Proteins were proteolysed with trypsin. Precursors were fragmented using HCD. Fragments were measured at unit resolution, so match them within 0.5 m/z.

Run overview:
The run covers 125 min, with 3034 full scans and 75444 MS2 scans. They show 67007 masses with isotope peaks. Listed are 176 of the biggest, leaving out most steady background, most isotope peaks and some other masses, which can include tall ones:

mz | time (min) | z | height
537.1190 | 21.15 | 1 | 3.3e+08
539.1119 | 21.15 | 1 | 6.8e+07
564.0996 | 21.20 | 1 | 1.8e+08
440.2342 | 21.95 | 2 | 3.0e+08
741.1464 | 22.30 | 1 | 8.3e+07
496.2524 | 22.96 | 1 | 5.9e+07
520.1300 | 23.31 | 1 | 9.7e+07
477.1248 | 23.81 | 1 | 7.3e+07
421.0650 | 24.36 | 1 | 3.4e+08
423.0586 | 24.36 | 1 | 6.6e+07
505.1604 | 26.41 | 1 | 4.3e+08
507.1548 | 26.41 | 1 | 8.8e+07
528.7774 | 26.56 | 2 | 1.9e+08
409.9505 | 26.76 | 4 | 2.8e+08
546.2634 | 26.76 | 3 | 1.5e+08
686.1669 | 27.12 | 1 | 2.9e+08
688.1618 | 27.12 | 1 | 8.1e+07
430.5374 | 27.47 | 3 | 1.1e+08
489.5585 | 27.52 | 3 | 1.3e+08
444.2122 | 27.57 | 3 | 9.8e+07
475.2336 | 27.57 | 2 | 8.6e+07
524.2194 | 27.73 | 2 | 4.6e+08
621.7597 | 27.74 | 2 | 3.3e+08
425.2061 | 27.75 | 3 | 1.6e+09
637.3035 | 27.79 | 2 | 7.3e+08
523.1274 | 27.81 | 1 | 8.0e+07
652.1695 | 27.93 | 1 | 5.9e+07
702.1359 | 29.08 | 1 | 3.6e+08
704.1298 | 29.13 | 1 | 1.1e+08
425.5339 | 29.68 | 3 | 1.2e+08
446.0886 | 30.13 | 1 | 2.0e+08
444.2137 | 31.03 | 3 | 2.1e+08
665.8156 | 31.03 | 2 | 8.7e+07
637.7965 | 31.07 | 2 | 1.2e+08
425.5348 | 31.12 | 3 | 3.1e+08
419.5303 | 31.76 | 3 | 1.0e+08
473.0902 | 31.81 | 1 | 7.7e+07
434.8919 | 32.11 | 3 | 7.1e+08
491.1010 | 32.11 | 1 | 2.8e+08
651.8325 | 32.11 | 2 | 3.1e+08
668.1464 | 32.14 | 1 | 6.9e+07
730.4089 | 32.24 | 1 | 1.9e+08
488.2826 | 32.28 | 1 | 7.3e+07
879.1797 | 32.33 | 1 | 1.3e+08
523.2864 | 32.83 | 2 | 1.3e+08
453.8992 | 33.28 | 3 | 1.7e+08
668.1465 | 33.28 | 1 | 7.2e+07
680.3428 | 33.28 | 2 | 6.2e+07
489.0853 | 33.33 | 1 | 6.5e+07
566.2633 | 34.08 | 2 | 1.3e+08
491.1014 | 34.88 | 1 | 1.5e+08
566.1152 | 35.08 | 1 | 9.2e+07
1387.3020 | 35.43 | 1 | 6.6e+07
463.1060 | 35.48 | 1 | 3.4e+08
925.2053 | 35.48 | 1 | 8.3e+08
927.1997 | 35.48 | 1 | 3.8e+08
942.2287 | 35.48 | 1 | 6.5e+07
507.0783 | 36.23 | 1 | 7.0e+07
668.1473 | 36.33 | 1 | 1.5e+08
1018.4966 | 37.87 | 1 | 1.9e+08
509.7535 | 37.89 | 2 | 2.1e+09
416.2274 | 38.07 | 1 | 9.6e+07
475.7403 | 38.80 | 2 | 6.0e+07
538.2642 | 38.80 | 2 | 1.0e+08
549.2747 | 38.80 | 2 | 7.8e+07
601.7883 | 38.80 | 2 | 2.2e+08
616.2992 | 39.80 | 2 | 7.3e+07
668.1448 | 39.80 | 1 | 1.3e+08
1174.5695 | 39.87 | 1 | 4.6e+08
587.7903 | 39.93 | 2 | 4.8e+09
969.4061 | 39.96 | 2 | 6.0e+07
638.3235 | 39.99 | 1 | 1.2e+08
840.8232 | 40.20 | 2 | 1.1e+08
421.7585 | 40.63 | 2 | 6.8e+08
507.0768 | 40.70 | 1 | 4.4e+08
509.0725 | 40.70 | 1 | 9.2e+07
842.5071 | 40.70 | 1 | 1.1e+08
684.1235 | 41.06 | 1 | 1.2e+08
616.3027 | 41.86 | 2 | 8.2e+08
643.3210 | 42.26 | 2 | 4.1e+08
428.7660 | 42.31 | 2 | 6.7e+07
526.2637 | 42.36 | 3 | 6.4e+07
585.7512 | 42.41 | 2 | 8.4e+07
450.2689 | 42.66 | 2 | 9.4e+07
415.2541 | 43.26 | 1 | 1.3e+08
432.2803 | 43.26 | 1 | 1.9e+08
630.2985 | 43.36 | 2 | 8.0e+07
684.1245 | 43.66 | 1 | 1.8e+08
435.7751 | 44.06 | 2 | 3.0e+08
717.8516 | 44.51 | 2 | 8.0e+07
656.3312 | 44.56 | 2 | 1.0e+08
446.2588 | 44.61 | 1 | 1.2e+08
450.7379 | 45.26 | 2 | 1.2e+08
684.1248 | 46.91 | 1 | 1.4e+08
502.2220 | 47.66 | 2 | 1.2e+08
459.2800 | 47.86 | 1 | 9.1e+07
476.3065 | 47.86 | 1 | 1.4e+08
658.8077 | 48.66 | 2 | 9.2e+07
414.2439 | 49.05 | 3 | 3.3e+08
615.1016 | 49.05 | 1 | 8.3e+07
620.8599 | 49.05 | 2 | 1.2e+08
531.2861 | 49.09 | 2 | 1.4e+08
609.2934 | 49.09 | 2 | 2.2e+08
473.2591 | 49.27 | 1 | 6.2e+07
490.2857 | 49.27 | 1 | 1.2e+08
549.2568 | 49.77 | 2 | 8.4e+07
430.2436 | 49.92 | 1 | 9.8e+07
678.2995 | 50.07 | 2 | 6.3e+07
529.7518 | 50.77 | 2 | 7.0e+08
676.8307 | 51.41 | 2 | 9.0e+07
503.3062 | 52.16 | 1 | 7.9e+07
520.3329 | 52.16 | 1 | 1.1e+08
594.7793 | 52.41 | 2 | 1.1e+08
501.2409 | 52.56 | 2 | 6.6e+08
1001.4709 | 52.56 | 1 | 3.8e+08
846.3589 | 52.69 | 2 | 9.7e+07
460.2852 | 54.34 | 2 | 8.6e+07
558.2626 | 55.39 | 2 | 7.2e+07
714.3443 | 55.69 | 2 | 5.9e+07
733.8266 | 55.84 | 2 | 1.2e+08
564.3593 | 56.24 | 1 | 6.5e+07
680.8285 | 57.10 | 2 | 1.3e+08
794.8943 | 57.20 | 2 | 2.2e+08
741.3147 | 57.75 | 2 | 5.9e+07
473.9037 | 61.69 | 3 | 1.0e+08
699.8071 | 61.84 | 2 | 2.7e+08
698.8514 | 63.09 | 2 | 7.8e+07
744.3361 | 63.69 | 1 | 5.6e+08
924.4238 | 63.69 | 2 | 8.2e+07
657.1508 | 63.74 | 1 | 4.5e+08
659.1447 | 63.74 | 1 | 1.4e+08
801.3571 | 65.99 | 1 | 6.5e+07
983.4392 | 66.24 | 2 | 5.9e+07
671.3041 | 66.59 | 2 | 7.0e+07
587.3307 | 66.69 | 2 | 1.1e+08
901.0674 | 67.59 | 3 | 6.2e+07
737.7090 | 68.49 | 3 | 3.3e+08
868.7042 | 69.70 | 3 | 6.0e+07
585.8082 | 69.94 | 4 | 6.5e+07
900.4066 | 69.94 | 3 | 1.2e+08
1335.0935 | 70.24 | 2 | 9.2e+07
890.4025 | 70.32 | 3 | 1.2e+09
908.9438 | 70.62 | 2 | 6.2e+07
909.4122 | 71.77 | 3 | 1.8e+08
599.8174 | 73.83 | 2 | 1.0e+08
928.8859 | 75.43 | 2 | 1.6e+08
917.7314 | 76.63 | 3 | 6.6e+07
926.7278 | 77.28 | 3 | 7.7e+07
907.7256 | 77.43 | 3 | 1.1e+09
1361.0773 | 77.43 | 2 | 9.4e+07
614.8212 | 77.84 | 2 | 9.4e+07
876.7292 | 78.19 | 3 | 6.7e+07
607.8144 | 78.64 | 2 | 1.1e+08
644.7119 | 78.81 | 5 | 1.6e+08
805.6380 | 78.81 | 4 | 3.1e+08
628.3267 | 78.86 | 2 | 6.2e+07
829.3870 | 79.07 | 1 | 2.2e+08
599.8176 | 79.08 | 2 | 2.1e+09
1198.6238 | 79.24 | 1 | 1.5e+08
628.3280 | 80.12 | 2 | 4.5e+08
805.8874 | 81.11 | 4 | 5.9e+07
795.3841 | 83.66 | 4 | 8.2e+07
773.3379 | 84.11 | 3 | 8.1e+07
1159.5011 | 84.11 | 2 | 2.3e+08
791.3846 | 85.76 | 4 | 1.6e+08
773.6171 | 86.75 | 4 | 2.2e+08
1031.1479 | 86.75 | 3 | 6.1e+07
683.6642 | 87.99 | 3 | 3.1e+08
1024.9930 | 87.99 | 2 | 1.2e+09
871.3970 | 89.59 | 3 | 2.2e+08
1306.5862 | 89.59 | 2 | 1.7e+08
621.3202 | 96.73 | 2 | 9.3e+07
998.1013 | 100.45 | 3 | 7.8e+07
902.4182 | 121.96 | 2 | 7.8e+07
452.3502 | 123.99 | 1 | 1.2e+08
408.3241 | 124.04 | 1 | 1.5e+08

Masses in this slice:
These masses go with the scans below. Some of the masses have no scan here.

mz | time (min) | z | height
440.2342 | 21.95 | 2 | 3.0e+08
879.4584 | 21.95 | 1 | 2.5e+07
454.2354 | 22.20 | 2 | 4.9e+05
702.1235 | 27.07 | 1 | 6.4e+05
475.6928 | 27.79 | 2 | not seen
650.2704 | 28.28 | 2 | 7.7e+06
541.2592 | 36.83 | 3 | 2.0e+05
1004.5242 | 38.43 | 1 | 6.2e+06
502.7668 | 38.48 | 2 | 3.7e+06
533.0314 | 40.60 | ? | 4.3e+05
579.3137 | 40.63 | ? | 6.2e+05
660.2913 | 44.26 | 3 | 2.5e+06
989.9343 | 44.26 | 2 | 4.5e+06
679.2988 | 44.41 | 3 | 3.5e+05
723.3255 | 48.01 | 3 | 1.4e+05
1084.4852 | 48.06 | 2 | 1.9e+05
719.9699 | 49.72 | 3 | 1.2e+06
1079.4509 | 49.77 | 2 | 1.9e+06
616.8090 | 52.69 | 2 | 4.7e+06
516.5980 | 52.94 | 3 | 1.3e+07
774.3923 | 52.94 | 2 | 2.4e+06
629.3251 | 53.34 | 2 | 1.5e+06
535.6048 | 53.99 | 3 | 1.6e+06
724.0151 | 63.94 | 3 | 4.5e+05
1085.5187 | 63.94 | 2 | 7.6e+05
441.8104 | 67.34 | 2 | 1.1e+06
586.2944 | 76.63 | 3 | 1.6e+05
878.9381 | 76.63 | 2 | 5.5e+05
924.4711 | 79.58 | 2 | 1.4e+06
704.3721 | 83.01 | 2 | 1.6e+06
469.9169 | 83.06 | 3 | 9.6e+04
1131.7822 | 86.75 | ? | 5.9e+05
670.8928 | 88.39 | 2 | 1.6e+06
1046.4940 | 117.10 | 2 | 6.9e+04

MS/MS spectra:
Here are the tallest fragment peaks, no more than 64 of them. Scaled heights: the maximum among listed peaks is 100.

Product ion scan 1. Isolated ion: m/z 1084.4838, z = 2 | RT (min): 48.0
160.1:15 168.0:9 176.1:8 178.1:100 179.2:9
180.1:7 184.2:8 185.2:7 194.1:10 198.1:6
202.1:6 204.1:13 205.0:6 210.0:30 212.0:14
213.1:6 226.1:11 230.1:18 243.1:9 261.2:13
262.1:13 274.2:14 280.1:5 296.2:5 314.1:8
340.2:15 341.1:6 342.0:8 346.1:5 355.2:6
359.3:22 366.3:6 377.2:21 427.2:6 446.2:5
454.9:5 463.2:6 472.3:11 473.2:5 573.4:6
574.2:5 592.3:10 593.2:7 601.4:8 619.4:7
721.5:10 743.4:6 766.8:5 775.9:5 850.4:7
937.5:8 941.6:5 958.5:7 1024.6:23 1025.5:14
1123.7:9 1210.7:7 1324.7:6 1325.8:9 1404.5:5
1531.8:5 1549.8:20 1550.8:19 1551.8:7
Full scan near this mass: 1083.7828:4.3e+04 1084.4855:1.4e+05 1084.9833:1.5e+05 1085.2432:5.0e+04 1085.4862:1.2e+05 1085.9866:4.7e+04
Ranking: {"QTFLEPQNSVSSEETDDNK": "very high, 99%"}
Interpreted peaks: 261.2 is y2, 592.3 is y5, 721.5 is y6, 850.4 is y7, 937.5 is y8, 1024.6 is y9, 1123.7 is y10, 1210.7 is y11, 1324.7 is y12, 1549.8 is y14, 230.1 is b2, 377.2 is b3, 619.4 is b5, 958.5 is b8, 243.1 is y2-H2O, 1531.8 is y14-H2O, 212.0 is b2-H2O, 472.3 is b4-H2O, 601.4 is b5-H2O, 941.6 is b8-NH3, 202.1 is a2, 359.3 is b3-H2O or y3-NH3, 1025.5 is y9 iso1, 1550.8 is y14 iso1

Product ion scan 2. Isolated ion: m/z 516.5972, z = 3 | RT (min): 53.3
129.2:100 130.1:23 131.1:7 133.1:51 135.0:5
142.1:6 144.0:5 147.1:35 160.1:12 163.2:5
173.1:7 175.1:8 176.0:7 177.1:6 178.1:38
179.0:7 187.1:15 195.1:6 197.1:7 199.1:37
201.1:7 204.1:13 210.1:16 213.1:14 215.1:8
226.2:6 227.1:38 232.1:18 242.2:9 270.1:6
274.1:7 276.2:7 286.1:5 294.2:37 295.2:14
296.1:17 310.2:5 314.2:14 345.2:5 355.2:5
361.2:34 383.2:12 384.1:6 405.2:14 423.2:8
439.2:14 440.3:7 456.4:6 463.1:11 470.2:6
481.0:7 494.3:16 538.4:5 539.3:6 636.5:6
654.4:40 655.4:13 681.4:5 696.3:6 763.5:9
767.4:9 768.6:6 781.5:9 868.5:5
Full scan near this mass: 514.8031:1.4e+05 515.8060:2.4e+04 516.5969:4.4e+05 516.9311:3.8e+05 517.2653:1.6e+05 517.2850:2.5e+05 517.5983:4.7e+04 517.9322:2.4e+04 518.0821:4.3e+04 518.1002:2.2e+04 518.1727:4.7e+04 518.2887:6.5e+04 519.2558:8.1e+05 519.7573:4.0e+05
Ranking: {"LKPEPDTLC(+57.02)AEFK": "very high, 99%"}
Interpreted peaks: 147.1 is y1, 294.2 is y2, 423.2 is y3, 494.3 is y4, 654.4 is y5, 767.4 is y6, 868.5 is y7, 242.2 is b2, 781.5 is b7, 129.2 is y1-H2O, 276.2 is y2-H2O, 405.2 is y3-H2O, 763.5 is b7-H2O, 655.4 is y5 iso1

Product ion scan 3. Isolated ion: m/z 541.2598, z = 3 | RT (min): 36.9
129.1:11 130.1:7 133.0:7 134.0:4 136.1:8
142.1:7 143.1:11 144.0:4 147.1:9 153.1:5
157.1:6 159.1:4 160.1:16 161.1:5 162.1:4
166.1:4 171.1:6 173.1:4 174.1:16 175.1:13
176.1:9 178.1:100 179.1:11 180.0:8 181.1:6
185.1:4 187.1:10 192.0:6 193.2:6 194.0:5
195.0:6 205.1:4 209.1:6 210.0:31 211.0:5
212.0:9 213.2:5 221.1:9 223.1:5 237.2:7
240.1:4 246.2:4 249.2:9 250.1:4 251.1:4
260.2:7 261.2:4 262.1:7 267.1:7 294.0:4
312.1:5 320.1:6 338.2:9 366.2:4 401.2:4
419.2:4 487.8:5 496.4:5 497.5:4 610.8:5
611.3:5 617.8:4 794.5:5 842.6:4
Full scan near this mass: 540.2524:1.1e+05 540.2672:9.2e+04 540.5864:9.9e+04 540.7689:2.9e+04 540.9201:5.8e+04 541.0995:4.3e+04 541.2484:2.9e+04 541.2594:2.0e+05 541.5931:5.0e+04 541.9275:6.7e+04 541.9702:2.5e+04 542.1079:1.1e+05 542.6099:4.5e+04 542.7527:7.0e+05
Ranking: {"EHAVEGDC(+57.02)DIHVLK": "very high, 99%"}
Interpreted peaks: 147.1 is y1, 260.2 is y2, 496.4 is y4, 267.1 is b2, 338.2 is b3, 129.1 is y1-H2O, 320.1 is b3-H2O, 419.2 is b4-H2O, 249.2 is b2-H2O or y4(2+)

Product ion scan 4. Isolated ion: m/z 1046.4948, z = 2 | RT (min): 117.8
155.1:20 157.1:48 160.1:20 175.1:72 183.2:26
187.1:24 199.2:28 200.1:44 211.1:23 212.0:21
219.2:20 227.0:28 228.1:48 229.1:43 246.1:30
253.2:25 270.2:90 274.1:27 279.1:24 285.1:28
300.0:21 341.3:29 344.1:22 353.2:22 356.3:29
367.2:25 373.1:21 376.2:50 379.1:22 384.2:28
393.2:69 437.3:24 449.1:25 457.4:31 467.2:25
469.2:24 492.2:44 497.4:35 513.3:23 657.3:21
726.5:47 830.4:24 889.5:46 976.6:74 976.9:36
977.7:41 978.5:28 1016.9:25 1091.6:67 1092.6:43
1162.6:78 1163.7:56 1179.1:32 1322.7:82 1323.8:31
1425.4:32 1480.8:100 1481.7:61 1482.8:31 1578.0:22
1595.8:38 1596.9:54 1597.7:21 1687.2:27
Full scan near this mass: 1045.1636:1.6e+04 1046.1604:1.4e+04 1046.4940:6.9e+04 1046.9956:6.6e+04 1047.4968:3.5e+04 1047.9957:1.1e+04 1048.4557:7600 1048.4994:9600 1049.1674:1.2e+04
Ranking: none found

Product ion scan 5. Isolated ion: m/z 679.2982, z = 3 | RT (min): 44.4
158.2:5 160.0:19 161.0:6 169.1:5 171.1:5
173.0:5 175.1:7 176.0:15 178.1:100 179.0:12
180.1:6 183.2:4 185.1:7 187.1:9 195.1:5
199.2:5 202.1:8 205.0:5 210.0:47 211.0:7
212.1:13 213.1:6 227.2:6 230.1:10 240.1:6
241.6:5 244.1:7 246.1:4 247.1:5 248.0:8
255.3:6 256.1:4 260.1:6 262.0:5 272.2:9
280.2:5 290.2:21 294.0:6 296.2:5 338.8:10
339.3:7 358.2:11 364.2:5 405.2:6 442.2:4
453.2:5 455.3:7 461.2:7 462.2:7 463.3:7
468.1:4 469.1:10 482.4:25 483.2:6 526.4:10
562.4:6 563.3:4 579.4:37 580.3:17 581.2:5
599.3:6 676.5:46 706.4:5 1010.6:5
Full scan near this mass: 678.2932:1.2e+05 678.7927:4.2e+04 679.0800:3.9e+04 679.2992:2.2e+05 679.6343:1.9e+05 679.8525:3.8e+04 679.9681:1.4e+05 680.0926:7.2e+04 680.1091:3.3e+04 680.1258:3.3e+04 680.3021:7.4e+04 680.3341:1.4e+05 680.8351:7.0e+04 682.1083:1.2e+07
Ranking: {"(+57.02)-GDQPAASDSDDDEPPPLPR": "moderate, 65%", "GD(+57.02)QPAASDSDDDEPPPLPR": "very low, 10%", "something else": "very low, 25%"}
These differ only in where the modification sits.
Interpreted peaks (first sequence): 175.1 is y1, 272.2 is y2, 482.4 is y4, 579.4 is y5, 290.2 is y5(2+), 676.5 is y6, 338.8 is y6(2+), 230.1 is b2, 358.2 is b3, 455.3 is b4, 526.4 is b5, 158.2 is y1-NH3, 562.4 is y5-NH3, 212.1 is b2-H2O, 202.1 is a2, 483.2 is y4 iso1

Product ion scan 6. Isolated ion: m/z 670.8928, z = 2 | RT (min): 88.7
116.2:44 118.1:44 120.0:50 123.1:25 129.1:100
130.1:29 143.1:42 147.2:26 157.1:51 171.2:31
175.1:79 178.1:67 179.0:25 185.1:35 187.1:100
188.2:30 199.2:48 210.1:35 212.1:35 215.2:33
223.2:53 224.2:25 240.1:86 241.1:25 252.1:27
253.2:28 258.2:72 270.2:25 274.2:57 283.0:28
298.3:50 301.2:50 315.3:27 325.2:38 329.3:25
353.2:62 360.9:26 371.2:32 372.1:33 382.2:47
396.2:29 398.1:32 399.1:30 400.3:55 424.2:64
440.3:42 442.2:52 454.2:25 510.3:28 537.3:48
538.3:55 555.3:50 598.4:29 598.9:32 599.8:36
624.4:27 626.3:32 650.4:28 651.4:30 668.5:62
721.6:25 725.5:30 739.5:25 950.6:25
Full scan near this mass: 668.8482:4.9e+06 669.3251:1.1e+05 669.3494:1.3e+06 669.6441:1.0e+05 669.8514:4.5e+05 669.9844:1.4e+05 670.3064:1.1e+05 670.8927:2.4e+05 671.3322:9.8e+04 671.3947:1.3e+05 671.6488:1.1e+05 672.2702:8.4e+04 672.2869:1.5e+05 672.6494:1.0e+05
Ranking: {"EQLALIAGTAVVGV": "very high, 99%"}
Interpreted peaks: 118.1 is y1, 175.1 is y2, 274.2 is y3, 258.2 is b2, 371.2 is b3, 442.2 is b4, 555.3 is b5, 668.5 is b6, 739.5 is b7, 157.1 is y2-H2O, 240.1 is b2-H2O, 424.2 is b4-H2O, 537.3 is b5-H2O, 538.3 is b5-NH3, 650.4 is b6-H2O, 651.4 is b6-NH3, 950.6 is b10-H2O

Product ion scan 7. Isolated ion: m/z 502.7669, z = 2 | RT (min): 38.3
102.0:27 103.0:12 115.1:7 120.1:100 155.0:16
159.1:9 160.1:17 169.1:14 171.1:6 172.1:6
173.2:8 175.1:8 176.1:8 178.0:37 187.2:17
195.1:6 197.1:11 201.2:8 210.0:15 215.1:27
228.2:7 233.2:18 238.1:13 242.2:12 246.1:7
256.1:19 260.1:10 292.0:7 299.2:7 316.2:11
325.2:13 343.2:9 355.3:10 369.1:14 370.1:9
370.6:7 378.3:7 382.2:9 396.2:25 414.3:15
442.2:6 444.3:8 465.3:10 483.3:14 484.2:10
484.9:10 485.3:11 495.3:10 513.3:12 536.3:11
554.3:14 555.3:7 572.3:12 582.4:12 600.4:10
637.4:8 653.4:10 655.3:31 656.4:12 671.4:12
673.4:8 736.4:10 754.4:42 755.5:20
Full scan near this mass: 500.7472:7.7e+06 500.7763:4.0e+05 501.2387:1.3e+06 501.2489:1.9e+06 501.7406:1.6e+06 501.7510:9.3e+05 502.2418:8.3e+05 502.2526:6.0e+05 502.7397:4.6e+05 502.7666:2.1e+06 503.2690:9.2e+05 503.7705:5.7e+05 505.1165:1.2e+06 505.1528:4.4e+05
Ranking: {"VPGTSASATLT": "very high, 99%"}
Interpreted peaks: 120.1 is y1, 233.2 is y2, 197.1 is b2, 355.3 is b4, 442.2 is b5, 513.3 is b6, 600.4 is b7, 671.4 is b8, 102.0 is y1-H2O, 215.1 is y2-H2O, 316.2 is y3-H2O, 495.3 is b6-H2O, 582.4 is b7-H2O, 754.4 is b9-H2O, 169.1 is a2, 755.5 is b9-H2O iso1

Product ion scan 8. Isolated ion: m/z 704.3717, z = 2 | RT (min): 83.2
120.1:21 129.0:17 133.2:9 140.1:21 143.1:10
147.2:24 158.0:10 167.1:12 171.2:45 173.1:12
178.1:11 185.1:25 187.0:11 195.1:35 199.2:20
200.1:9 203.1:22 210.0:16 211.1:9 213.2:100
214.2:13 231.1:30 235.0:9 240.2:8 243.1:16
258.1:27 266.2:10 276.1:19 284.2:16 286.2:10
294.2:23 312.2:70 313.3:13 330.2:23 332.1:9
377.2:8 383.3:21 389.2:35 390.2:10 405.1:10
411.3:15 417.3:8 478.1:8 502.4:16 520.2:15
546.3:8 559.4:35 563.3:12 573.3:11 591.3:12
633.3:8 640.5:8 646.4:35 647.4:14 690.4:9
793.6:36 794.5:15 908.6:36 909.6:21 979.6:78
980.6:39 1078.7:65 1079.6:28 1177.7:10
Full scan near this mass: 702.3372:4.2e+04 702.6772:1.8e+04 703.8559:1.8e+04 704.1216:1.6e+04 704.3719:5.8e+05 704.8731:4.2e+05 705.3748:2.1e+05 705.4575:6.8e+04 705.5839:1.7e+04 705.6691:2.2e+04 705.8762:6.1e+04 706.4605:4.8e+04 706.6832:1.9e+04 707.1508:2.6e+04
Ranking: {"ETVVADFSGLLEK": "very high, 99%"}
Interpreted peaks: 147.2 is y1, 276.1 is y2, 389.2 is y3, 502.4 is y4, 559.4 is y5, 646.4 is y6, 793.6 is y7, 908.6 is y8, 979.6 is y9, 1078.7 is y10, 1177.7 is y11, 231.1 is b2, 330.2 is b3, 213.2 is b2-H2O, 312.2 is b3-H2O, 411.3 is b4-H2O, 203.1 is a2, 120.1 is imm F, 390.2 is y3 iso1, 647.4 is y6 iso1, 794.5 is y7 iso1, 909.6 is y8 iso1, 980.6 is y9 iso1, 1079.6 is y10 iso1

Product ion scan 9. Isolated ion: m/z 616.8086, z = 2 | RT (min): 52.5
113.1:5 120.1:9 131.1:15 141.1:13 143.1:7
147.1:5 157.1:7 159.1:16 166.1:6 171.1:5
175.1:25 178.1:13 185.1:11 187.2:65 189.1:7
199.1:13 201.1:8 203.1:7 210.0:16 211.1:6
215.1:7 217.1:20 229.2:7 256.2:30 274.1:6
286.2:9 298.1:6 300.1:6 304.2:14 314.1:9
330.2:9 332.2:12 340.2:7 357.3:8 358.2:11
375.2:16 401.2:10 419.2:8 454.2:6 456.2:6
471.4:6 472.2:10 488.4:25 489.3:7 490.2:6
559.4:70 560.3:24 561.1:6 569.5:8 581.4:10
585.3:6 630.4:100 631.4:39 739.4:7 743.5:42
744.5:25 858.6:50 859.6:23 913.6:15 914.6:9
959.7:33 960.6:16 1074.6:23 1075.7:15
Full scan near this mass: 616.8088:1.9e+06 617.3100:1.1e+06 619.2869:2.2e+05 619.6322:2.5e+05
Ranking: {"ASDTDLAALAER": "very high, 99%"}
Interpreted peaks: 175.1 is y1, 304.2 is y2, 488.4 is y4, 559.4 is y5, 630.4 is y6, 743.5 is y7, 858.6 is y8, 959.7 is y9, 1074.6 is y10, 581.4 is y11(2+), 159.1 is b2, 274.1 is b3, 490.2 is b5, 157.1 is y1-H2O, 286.2 is y2-H2O, 141.1 is b2-H2O, 256.2 is b3-H2O, 472.2 is b5-H2O, 585.3 is b6-H2O, 131.1 is a2, 357.3 is y3-H2O or b4-H2O, 358.2 is y3-NH3 or b4-NH3, 375.2 is y3 or b4, 489.3 is y4 iso1, 560.3 is y5 iso1, 631.4 is y6 iso1, 744.5 is y7 iso1, 859.6 is y8 iso1, 960.6 is y9 iso1, 1075.7 is y10 iso1

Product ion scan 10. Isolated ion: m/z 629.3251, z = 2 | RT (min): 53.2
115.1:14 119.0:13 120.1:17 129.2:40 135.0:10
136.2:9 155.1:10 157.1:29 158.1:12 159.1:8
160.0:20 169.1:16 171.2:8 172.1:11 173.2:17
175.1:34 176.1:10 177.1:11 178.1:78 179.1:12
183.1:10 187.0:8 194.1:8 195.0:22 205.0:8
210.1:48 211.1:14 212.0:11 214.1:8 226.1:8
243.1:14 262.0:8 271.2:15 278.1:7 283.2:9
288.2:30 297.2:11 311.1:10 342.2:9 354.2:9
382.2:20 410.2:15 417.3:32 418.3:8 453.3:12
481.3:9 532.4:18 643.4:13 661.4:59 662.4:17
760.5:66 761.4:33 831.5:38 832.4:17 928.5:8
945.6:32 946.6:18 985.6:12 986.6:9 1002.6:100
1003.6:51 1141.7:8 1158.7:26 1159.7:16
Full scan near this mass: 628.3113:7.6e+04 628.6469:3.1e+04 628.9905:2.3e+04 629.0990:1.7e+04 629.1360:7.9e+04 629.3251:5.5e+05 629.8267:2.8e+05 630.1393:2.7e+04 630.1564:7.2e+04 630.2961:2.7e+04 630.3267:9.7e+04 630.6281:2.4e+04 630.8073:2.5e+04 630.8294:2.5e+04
Ranking: {"VGVGNAVEDELR": "very high, 99%"}
Interpreted peaks: 175.1 is y1, 288.2 is y2, 417.3 is y3, 532.4 is y4, 661.4 is y5, 760.5 is y6, 831.5 is y7, 945.6 is y8, 1002.6 is y9, 1158.7 is y11, 157.1 is b2, 643.4 is y5-H2O, 928.5 is y8-NH3, 1141.7 is y11-NH3, 410.2 is b5-NH3, 481.3 is b6-NH3, 129.2 is a2, 418.3 is y3 iso1, 662.4 is y5 iso1, 761.4 is y6 iso1, 832.4 is y7 iso1, 946.6 is y8 iso1, 1003.6 is y9 iso1, 1159.7 is y11 iso1

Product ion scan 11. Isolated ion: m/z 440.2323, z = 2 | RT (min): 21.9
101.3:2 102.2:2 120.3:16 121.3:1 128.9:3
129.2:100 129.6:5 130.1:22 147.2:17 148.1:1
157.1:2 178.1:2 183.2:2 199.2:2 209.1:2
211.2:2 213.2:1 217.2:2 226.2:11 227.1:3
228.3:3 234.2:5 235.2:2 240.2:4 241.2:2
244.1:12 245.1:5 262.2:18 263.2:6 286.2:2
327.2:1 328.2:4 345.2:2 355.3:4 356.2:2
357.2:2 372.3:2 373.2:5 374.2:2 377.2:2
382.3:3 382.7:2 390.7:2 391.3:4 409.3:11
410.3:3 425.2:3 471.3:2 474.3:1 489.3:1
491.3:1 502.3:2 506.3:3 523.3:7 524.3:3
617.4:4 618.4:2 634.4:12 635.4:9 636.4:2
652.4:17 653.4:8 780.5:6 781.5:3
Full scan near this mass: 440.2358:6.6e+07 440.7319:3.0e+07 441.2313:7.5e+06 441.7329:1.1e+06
Ranking: {"VKENFDK": "high, 90%"}
Interpreted peaks: 147.2 is y1, 262.2 is y2, 409.3 is y3, 523.3 is y4, 652.4 is y5, 780.5 is y6, 228.3 is b2, 129.2 is y1-H2O, 244.1 is y2-H2O, 506.3 is y4-NH3, 634.4 is y5-H2O, 211.2 is b2-NH3, 120.3 is imm F, 410.3 is y3 iso1, 524.3 is y4 iso1, 653.4 is y5 iso1, 781.5 is y6 iso1

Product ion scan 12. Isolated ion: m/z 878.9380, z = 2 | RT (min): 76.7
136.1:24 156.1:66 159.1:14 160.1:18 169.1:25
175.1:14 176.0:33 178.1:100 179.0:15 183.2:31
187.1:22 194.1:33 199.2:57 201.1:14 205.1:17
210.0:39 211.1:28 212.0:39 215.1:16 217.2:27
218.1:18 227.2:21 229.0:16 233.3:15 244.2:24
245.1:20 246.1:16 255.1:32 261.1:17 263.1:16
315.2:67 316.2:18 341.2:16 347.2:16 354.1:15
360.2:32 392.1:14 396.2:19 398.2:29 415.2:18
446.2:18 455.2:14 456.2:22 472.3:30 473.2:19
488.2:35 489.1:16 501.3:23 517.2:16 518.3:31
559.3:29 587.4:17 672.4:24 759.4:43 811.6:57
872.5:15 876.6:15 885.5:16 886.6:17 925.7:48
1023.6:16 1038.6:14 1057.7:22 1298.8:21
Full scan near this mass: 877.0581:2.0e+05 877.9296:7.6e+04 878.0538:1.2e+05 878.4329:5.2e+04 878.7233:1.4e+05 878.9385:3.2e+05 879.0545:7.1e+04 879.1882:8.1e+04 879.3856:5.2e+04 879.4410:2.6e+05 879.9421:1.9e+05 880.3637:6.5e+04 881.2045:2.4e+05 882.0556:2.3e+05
Ranking: {"LPFDQVNAISISGC(+57.02)VH": "very high, 99%"}
Interpreted peaks: 156.1 is y1, 255.1 is y2, 415.2 is y3, 472.3 is y4, 559.3 is y5, 759.4 is y7, 872.5 is y8, 1057.7 is y10, 885.5 is b8, 455.2 is b4-H2O, 183.2 is a2, 672.4 is y6 or a6

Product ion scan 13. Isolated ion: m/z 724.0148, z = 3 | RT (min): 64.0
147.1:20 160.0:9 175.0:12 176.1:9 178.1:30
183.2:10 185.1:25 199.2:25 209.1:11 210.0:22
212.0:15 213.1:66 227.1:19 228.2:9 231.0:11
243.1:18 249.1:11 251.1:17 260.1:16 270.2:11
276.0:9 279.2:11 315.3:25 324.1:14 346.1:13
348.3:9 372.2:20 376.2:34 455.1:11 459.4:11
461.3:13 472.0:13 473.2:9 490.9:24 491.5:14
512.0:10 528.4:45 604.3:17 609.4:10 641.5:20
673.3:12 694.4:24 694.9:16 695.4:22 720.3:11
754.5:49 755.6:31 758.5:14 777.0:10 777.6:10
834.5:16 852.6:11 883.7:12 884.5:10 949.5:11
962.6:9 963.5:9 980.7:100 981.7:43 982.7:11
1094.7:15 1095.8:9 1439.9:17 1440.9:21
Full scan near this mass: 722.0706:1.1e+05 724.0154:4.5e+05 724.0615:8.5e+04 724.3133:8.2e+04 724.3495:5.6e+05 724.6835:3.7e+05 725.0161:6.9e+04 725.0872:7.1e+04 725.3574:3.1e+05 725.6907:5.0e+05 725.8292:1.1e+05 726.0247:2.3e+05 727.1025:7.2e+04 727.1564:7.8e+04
Ranking: {"(+42.01)-AEPDYIDDDNPELIRPQK": "very high, 99%"}
Interpreted peaks: 147.1 is y1, 372.2 is y3, 528.4 is y4, 641.5 is y5, 754.5 is y6, 883.7 is y7, 980.7 is y8, 490.9 is y8(2+), 1094.7 is y9, 720.3 is y12(2+), 777.0 is y13(2+), 243.1 is b2, 962.6 is y8-H2O, 755.6 is y6 iso1, 981.7 is y8 iso1, 1095.8 is y9 iso1

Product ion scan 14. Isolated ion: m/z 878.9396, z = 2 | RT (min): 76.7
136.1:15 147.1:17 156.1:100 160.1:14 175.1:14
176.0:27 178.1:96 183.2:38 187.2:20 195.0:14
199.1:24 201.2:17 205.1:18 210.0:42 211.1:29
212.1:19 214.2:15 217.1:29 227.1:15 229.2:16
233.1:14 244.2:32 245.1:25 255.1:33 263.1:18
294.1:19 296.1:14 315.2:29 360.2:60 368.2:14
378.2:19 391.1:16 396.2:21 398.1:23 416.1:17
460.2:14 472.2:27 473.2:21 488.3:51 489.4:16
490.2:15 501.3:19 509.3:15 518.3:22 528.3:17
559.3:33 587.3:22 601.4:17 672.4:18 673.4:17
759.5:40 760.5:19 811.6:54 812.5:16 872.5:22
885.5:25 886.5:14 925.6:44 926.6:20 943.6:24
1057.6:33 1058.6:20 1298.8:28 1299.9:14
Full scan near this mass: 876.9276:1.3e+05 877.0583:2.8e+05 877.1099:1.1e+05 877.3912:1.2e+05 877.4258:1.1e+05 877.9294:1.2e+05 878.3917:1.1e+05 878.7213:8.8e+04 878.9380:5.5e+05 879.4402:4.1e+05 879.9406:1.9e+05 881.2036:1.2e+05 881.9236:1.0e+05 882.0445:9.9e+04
Same precursor as scan 12 and at about the same time. Shared peaks include scan 12's b8, y1, y2, y4, y5, y7, y8 and y10.
Ranking: {"LPFDQVNAISISGC(+57.02)VH": "very high, 99%"}
Interpreted peaks: 156.1 is y1, 255.1 is y2, 472.2 is y4, 559.3 is y5, 672.4 is y6, 759.5 is y7, 872.5 is y8, 943.6 is y9, 1057.6 is y10, 601.4 is b5, 885.5 is b8, 183.2 is a2, 760.5 is y7 iso1, 886.5 is b8 iso1, 1058.6 is y10 iso1

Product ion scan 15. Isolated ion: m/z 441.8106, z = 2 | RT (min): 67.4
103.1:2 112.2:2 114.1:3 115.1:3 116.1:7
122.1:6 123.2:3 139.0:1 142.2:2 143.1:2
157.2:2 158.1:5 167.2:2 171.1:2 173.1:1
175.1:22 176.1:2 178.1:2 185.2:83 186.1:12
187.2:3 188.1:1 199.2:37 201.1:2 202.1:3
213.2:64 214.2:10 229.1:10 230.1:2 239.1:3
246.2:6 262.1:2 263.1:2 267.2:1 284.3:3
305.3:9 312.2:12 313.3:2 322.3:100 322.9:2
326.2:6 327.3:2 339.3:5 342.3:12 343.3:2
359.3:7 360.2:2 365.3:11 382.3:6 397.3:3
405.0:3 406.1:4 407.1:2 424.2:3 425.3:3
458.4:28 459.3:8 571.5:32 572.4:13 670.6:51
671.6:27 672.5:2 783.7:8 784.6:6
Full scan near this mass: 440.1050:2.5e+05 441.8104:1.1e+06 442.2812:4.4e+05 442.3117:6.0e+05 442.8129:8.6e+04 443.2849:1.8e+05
Ranking: {"VLVIVLAR": "very high, 99%"}
Interpreted peaks: 175.1 is y1, 246.2 is y2, 359.3 is y3, 458.4 is y4, 571.5 is y5, 670.6 is y6, 783.7 is y7, 213.2 is b2, 312.2 is b3, 157.2 is y1-H2O, 158.1 is y1-NH3, 229.1 is y2-NH3, 342.3 is y3-NH3, 185.2 is a2, 284.3 is a3, 360.2 is y3 iso1, 459.3 is y4 iso1, 572.4 is y5 iso1, 671.6 is y6 iso1

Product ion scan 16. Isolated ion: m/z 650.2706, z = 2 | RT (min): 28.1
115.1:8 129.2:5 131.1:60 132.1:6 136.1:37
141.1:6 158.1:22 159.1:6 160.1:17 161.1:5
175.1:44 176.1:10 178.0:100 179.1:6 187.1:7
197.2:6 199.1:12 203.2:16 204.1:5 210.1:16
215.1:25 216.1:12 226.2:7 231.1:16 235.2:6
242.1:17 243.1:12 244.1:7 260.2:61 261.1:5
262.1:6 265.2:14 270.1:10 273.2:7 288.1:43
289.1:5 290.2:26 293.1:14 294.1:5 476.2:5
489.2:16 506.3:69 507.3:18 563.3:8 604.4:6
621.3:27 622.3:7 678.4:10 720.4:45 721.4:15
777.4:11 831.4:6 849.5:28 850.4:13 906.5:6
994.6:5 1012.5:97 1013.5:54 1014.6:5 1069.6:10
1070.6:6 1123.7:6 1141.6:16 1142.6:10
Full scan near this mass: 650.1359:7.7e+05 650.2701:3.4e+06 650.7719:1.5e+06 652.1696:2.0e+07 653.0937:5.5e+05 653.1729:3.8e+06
Ranking: no peptide assigned

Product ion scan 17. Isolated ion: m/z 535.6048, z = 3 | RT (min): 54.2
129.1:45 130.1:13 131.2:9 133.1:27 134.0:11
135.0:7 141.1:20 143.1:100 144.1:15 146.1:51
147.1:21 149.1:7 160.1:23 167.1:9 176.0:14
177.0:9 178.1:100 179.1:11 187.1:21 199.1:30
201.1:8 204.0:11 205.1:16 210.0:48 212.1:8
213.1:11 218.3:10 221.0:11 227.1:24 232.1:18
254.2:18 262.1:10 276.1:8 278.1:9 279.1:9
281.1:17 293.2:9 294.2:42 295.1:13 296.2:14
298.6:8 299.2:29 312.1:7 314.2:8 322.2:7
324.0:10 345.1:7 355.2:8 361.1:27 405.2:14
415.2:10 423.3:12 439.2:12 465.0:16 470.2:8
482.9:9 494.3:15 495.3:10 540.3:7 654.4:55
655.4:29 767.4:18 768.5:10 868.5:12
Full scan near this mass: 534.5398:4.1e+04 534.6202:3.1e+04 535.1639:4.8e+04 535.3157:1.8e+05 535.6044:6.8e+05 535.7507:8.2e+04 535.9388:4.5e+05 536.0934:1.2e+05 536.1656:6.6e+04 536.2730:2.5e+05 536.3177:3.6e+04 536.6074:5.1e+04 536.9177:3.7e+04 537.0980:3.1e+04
Relative to scan 2, this peptide measures about 57.02 Da heavier. The peaks in common include scan 2's y1, y2, y3, y4, y5, y6 and y7. Moved by the same mass: scan 2's b2 to 299.2.
Ranking: {"(+57.02)-LKPEPDTLC(+57.02)AEFK": "moderate, 70%", "something else": "very low, 30%"}
Interpreted peaks: 147.1 is y1, 294.2 is y2, 423.3 is y3, 212.1 is y3(2+), 494.3 is y4, 654.4 is y5, 767.4 is y6, 868.5 is y7, 299.2 is b2, 199.1 is b3(2+), 129.1 is y1-H2O, 405.2 is y3-H2O, 143.1 is a1, 655.4 is y5 iso1, 768.5 is y6 iso1

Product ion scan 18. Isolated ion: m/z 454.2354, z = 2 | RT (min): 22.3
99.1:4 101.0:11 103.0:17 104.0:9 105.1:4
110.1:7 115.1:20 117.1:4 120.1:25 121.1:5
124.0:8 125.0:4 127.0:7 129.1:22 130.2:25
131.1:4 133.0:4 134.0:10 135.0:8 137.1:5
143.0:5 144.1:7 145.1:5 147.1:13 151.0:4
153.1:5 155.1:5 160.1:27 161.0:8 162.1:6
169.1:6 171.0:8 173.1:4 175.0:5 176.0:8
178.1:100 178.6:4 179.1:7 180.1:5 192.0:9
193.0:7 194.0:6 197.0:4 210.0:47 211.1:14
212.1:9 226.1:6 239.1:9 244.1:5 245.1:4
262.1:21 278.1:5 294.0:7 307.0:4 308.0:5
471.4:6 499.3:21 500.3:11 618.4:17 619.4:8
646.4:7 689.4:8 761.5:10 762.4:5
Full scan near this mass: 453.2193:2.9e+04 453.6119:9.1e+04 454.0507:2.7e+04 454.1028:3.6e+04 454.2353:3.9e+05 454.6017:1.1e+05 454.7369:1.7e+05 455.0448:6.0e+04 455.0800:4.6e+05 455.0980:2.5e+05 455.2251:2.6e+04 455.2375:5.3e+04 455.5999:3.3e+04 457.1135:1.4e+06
Ranking: {"KQQNFDK": "high, 85%", "something else": "very low, 15%"}
Interpreted peaks: 147.1 is y1, 262.1 is y2, 499.3 is b4, 646.4 is b5, 761.5 is b6, 129.1 is y1-H2O, 130.2 is y1-NH3, 244.1 is y2-H2O, 239.1 is b2-H2O, 101.0 is a1, 120.1 is imm F

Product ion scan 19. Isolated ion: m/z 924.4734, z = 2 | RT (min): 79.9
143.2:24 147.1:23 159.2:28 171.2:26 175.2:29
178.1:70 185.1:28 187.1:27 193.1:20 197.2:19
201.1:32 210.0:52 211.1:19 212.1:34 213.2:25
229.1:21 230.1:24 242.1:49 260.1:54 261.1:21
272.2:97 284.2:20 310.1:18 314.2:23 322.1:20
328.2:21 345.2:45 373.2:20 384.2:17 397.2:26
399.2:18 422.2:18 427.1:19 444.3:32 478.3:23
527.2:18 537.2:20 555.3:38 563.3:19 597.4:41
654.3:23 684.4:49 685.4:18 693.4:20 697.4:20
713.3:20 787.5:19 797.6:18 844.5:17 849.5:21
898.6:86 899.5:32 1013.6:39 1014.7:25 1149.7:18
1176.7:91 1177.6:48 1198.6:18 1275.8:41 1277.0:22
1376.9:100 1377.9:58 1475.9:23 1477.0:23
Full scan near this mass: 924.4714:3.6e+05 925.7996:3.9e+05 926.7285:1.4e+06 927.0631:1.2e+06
Ranking: {"GSDLVTVYDTLSPVEPR": "very high, 99%"}
Interpreted peaks: 175.2 is y1, 272.2 is y2, 597.4 is y5, 684.4 is y6, 797.6 is y7, 898.6 is y8, 1013.6 is y9, 1176.7 is y10, 1275.8 is y11, 1376.9 is y12, 1475.9 is y13, 260.1 is b3, 373.2 is b4, 384.2 is y3-NH3, 242.1 is b3-H2O, 555.3 is b6-H2O, 444.3 is a5, 685.4 is y6 iso1, 899.5 is y8 iso1, 1014.7 is y9 iso1, 1177.6 is y10 iso1, 1277.0 is y11 iso1, 1377.9 is y12 iso1, 1477.0 is y13 iso1

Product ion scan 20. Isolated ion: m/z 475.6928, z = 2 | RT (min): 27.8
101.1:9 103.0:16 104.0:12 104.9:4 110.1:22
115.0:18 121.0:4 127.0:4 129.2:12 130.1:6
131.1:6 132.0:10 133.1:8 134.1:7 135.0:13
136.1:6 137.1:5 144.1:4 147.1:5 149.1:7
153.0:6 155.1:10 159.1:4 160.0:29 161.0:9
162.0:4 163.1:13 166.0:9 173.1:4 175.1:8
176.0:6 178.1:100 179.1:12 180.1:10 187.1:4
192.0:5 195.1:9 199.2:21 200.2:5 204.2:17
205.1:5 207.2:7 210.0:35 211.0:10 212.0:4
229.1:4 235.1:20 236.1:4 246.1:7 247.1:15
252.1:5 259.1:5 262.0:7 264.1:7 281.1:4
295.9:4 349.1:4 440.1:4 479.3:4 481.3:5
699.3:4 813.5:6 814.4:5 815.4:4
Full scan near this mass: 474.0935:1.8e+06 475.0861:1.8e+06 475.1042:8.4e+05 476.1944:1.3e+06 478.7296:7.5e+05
Ranking: {"HNGYC(+57.02)DGK": "moderate, 75%", "something else": "very low, 25%"}
Interpreted peaks: 147.1 is y1, 204.2 is y2, 479.3 is y4, 699.3 is y6, 252.1 is b2, 129.2 is y1-H2O, 187.1 is y2-NH3, 235.1 is b2-NH3, 281.1 is a3

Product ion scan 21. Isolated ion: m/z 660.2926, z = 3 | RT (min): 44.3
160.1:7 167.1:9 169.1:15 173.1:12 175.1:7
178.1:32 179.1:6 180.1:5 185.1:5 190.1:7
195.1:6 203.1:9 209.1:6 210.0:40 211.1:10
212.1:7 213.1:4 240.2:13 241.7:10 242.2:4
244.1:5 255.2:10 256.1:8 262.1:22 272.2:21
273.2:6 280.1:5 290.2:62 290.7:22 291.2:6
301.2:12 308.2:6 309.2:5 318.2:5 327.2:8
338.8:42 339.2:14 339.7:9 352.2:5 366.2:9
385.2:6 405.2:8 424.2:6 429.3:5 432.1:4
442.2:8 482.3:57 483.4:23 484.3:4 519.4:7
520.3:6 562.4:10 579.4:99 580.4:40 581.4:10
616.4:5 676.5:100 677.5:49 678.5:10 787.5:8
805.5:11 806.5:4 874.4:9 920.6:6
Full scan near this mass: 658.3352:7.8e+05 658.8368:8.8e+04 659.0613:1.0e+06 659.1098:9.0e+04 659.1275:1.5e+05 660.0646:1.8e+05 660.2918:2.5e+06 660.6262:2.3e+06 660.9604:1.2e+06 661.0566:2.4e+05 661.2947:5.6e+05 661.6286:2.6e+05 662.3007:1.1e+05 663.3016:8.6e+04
Ranking: {"GDQPAASDSDDDEPPPLPR": "very high, 99%"}
Interpreted peaks: 175.1 is y1, 272.2 is y2, 385.2 is y3, 482.3 is y4, 241.7 is y4(2+), 579.4 is y5, 290.2 is y5(2+), 676.5 is y6, 338.8 is y6(2+), 805.5 is y7, 920.6 is y8, 173.1 is b2, 301.2 is b3, 255.2 is y2-NH3, 562.4 is y5-NH3, 787.5 is y7-H2O, 483.4 is y4 iso1, 580.4 is y5 iso1, 677.5 is y6 iso1, 806.5 is y7 iso1

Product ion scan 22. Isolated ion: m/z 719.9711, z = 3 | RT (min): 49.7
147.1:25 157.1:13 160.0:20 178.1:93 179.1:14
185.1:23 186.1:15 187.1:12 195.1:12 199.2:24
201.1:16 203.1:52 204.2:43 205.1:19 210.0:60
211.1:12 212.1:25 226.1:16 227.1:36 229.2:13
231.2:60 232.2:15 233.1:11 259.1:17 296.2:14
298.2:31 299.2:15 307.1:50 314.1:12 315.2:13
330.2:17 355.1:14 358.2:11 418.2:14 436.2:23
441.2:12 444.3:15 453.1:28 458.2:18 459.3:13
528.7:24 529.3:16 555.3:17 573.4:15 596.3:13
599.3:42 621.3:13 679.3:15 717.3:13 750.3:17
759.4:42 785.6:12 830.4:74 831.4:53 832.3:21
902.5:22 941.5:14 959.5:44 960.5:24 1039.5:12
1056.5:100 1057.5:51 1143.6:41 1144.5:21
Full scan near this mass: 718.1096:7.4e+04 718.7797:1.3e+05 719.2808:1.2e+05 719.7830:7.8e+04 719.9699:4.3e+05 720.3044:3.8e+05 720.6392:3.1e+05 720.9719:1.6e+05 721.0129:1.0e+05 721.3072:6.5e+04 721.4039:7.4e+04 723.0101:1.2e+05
Ranking: {"TEVEEENALSPEAC(+57.02)YEC(+57.02)K": "very high, 99%"}
Interpreted peaks: 147.1 is y1, 307.1 is y2, 436.2 is y3, 599.3 is y4, 759.4 is y5, 830.4 is y6, 959.5 is y7, 1056.5 is y8, 1143.6 is y9, 231.2 is b2, 330.2 is b3, 717.3 is b6, 902.5 is b8, 441.2 is b4-H2O, 203.1 is a2, 960.5 is y7 iso1, 1057.5 is y8 iso1, 1144.5 is y9 iso1

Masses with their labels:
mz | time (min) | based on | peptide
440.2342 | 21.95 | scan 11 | VKENFDK
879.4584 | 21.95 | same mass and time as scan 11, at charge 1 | VKENFDK
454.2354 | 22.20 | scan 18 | KQQNFDK
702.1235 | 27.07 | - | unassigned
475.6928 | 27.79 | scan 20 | HNGYC(+57.02)DGK (uncertain)
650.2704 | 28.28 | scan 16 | unassigned
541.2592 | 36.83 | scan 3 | EHAVEGDC(+57.02)DIHVLK
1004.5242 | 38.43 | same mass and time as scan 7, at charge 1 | VPGTSASATLT
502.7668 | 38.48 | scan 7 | VPGTSASATLT
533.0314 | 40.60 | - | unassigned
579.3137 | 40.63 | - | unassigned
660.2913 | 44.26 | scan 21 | GDQPAASDSDDDEPPPLPR
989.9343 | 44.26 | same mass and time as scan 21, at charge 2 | GDQPAASDSDDDEPPPLPR
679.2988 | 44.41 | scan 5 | (+57.02)-GDQPAASDSDDDEPPPLPR (uncertain)
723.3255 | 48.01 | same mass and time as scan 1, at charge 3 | QTFLEPQNSVSSEETDDNK
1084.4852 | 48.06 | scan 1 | QTFLEPQNSVSSEETDDNK
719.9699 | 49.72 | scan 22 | TEVEEENALSPEAC(+57.02)YEC(+57.02)K
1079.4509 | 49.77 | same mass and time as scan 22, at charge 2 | TEVEEENALSPEAC(+57.02)YEC(+57.02)K
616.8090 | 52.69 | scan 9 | ASDTDLAALAER
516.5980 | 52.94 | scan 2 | LKPEPDTLC(+57.02)AEFK
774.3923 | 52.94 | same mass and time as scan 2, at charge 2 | LKPEPDTLC(+57.02)AEFK
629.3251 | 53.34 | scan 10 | VGVGNAVEDELR
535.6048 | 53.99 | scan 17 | (+57.02)-LKPEPDTLC(+57.02)AEFK (uncertain)
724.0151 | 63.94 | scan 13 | (+42.01)-AEPDYIDDDNPELIRPQK
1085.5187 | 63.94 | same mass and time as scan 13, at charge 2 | (+42.01)-AEPDYIDDDNPELIRPQK
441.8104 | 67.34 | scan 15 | VLVIVLAR
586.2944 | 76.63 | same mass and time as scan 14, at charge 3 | LPFDQVNAISISGC(+57.02)VH
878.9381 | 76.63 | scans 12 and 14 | LPFDQVNAISISGC(+57.02)VH
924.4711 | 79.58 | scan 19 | GSDLVTVYDTLSPVEPR
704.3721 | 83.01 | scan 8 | ETVVADFSGLLEK
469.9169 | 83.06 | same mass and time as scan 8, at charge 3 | ETVVADFSGLLEK
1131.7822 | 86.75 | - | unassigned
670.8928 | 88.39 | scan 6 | EQLALIAGTAVVGV
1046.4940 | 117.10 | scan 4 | unassigned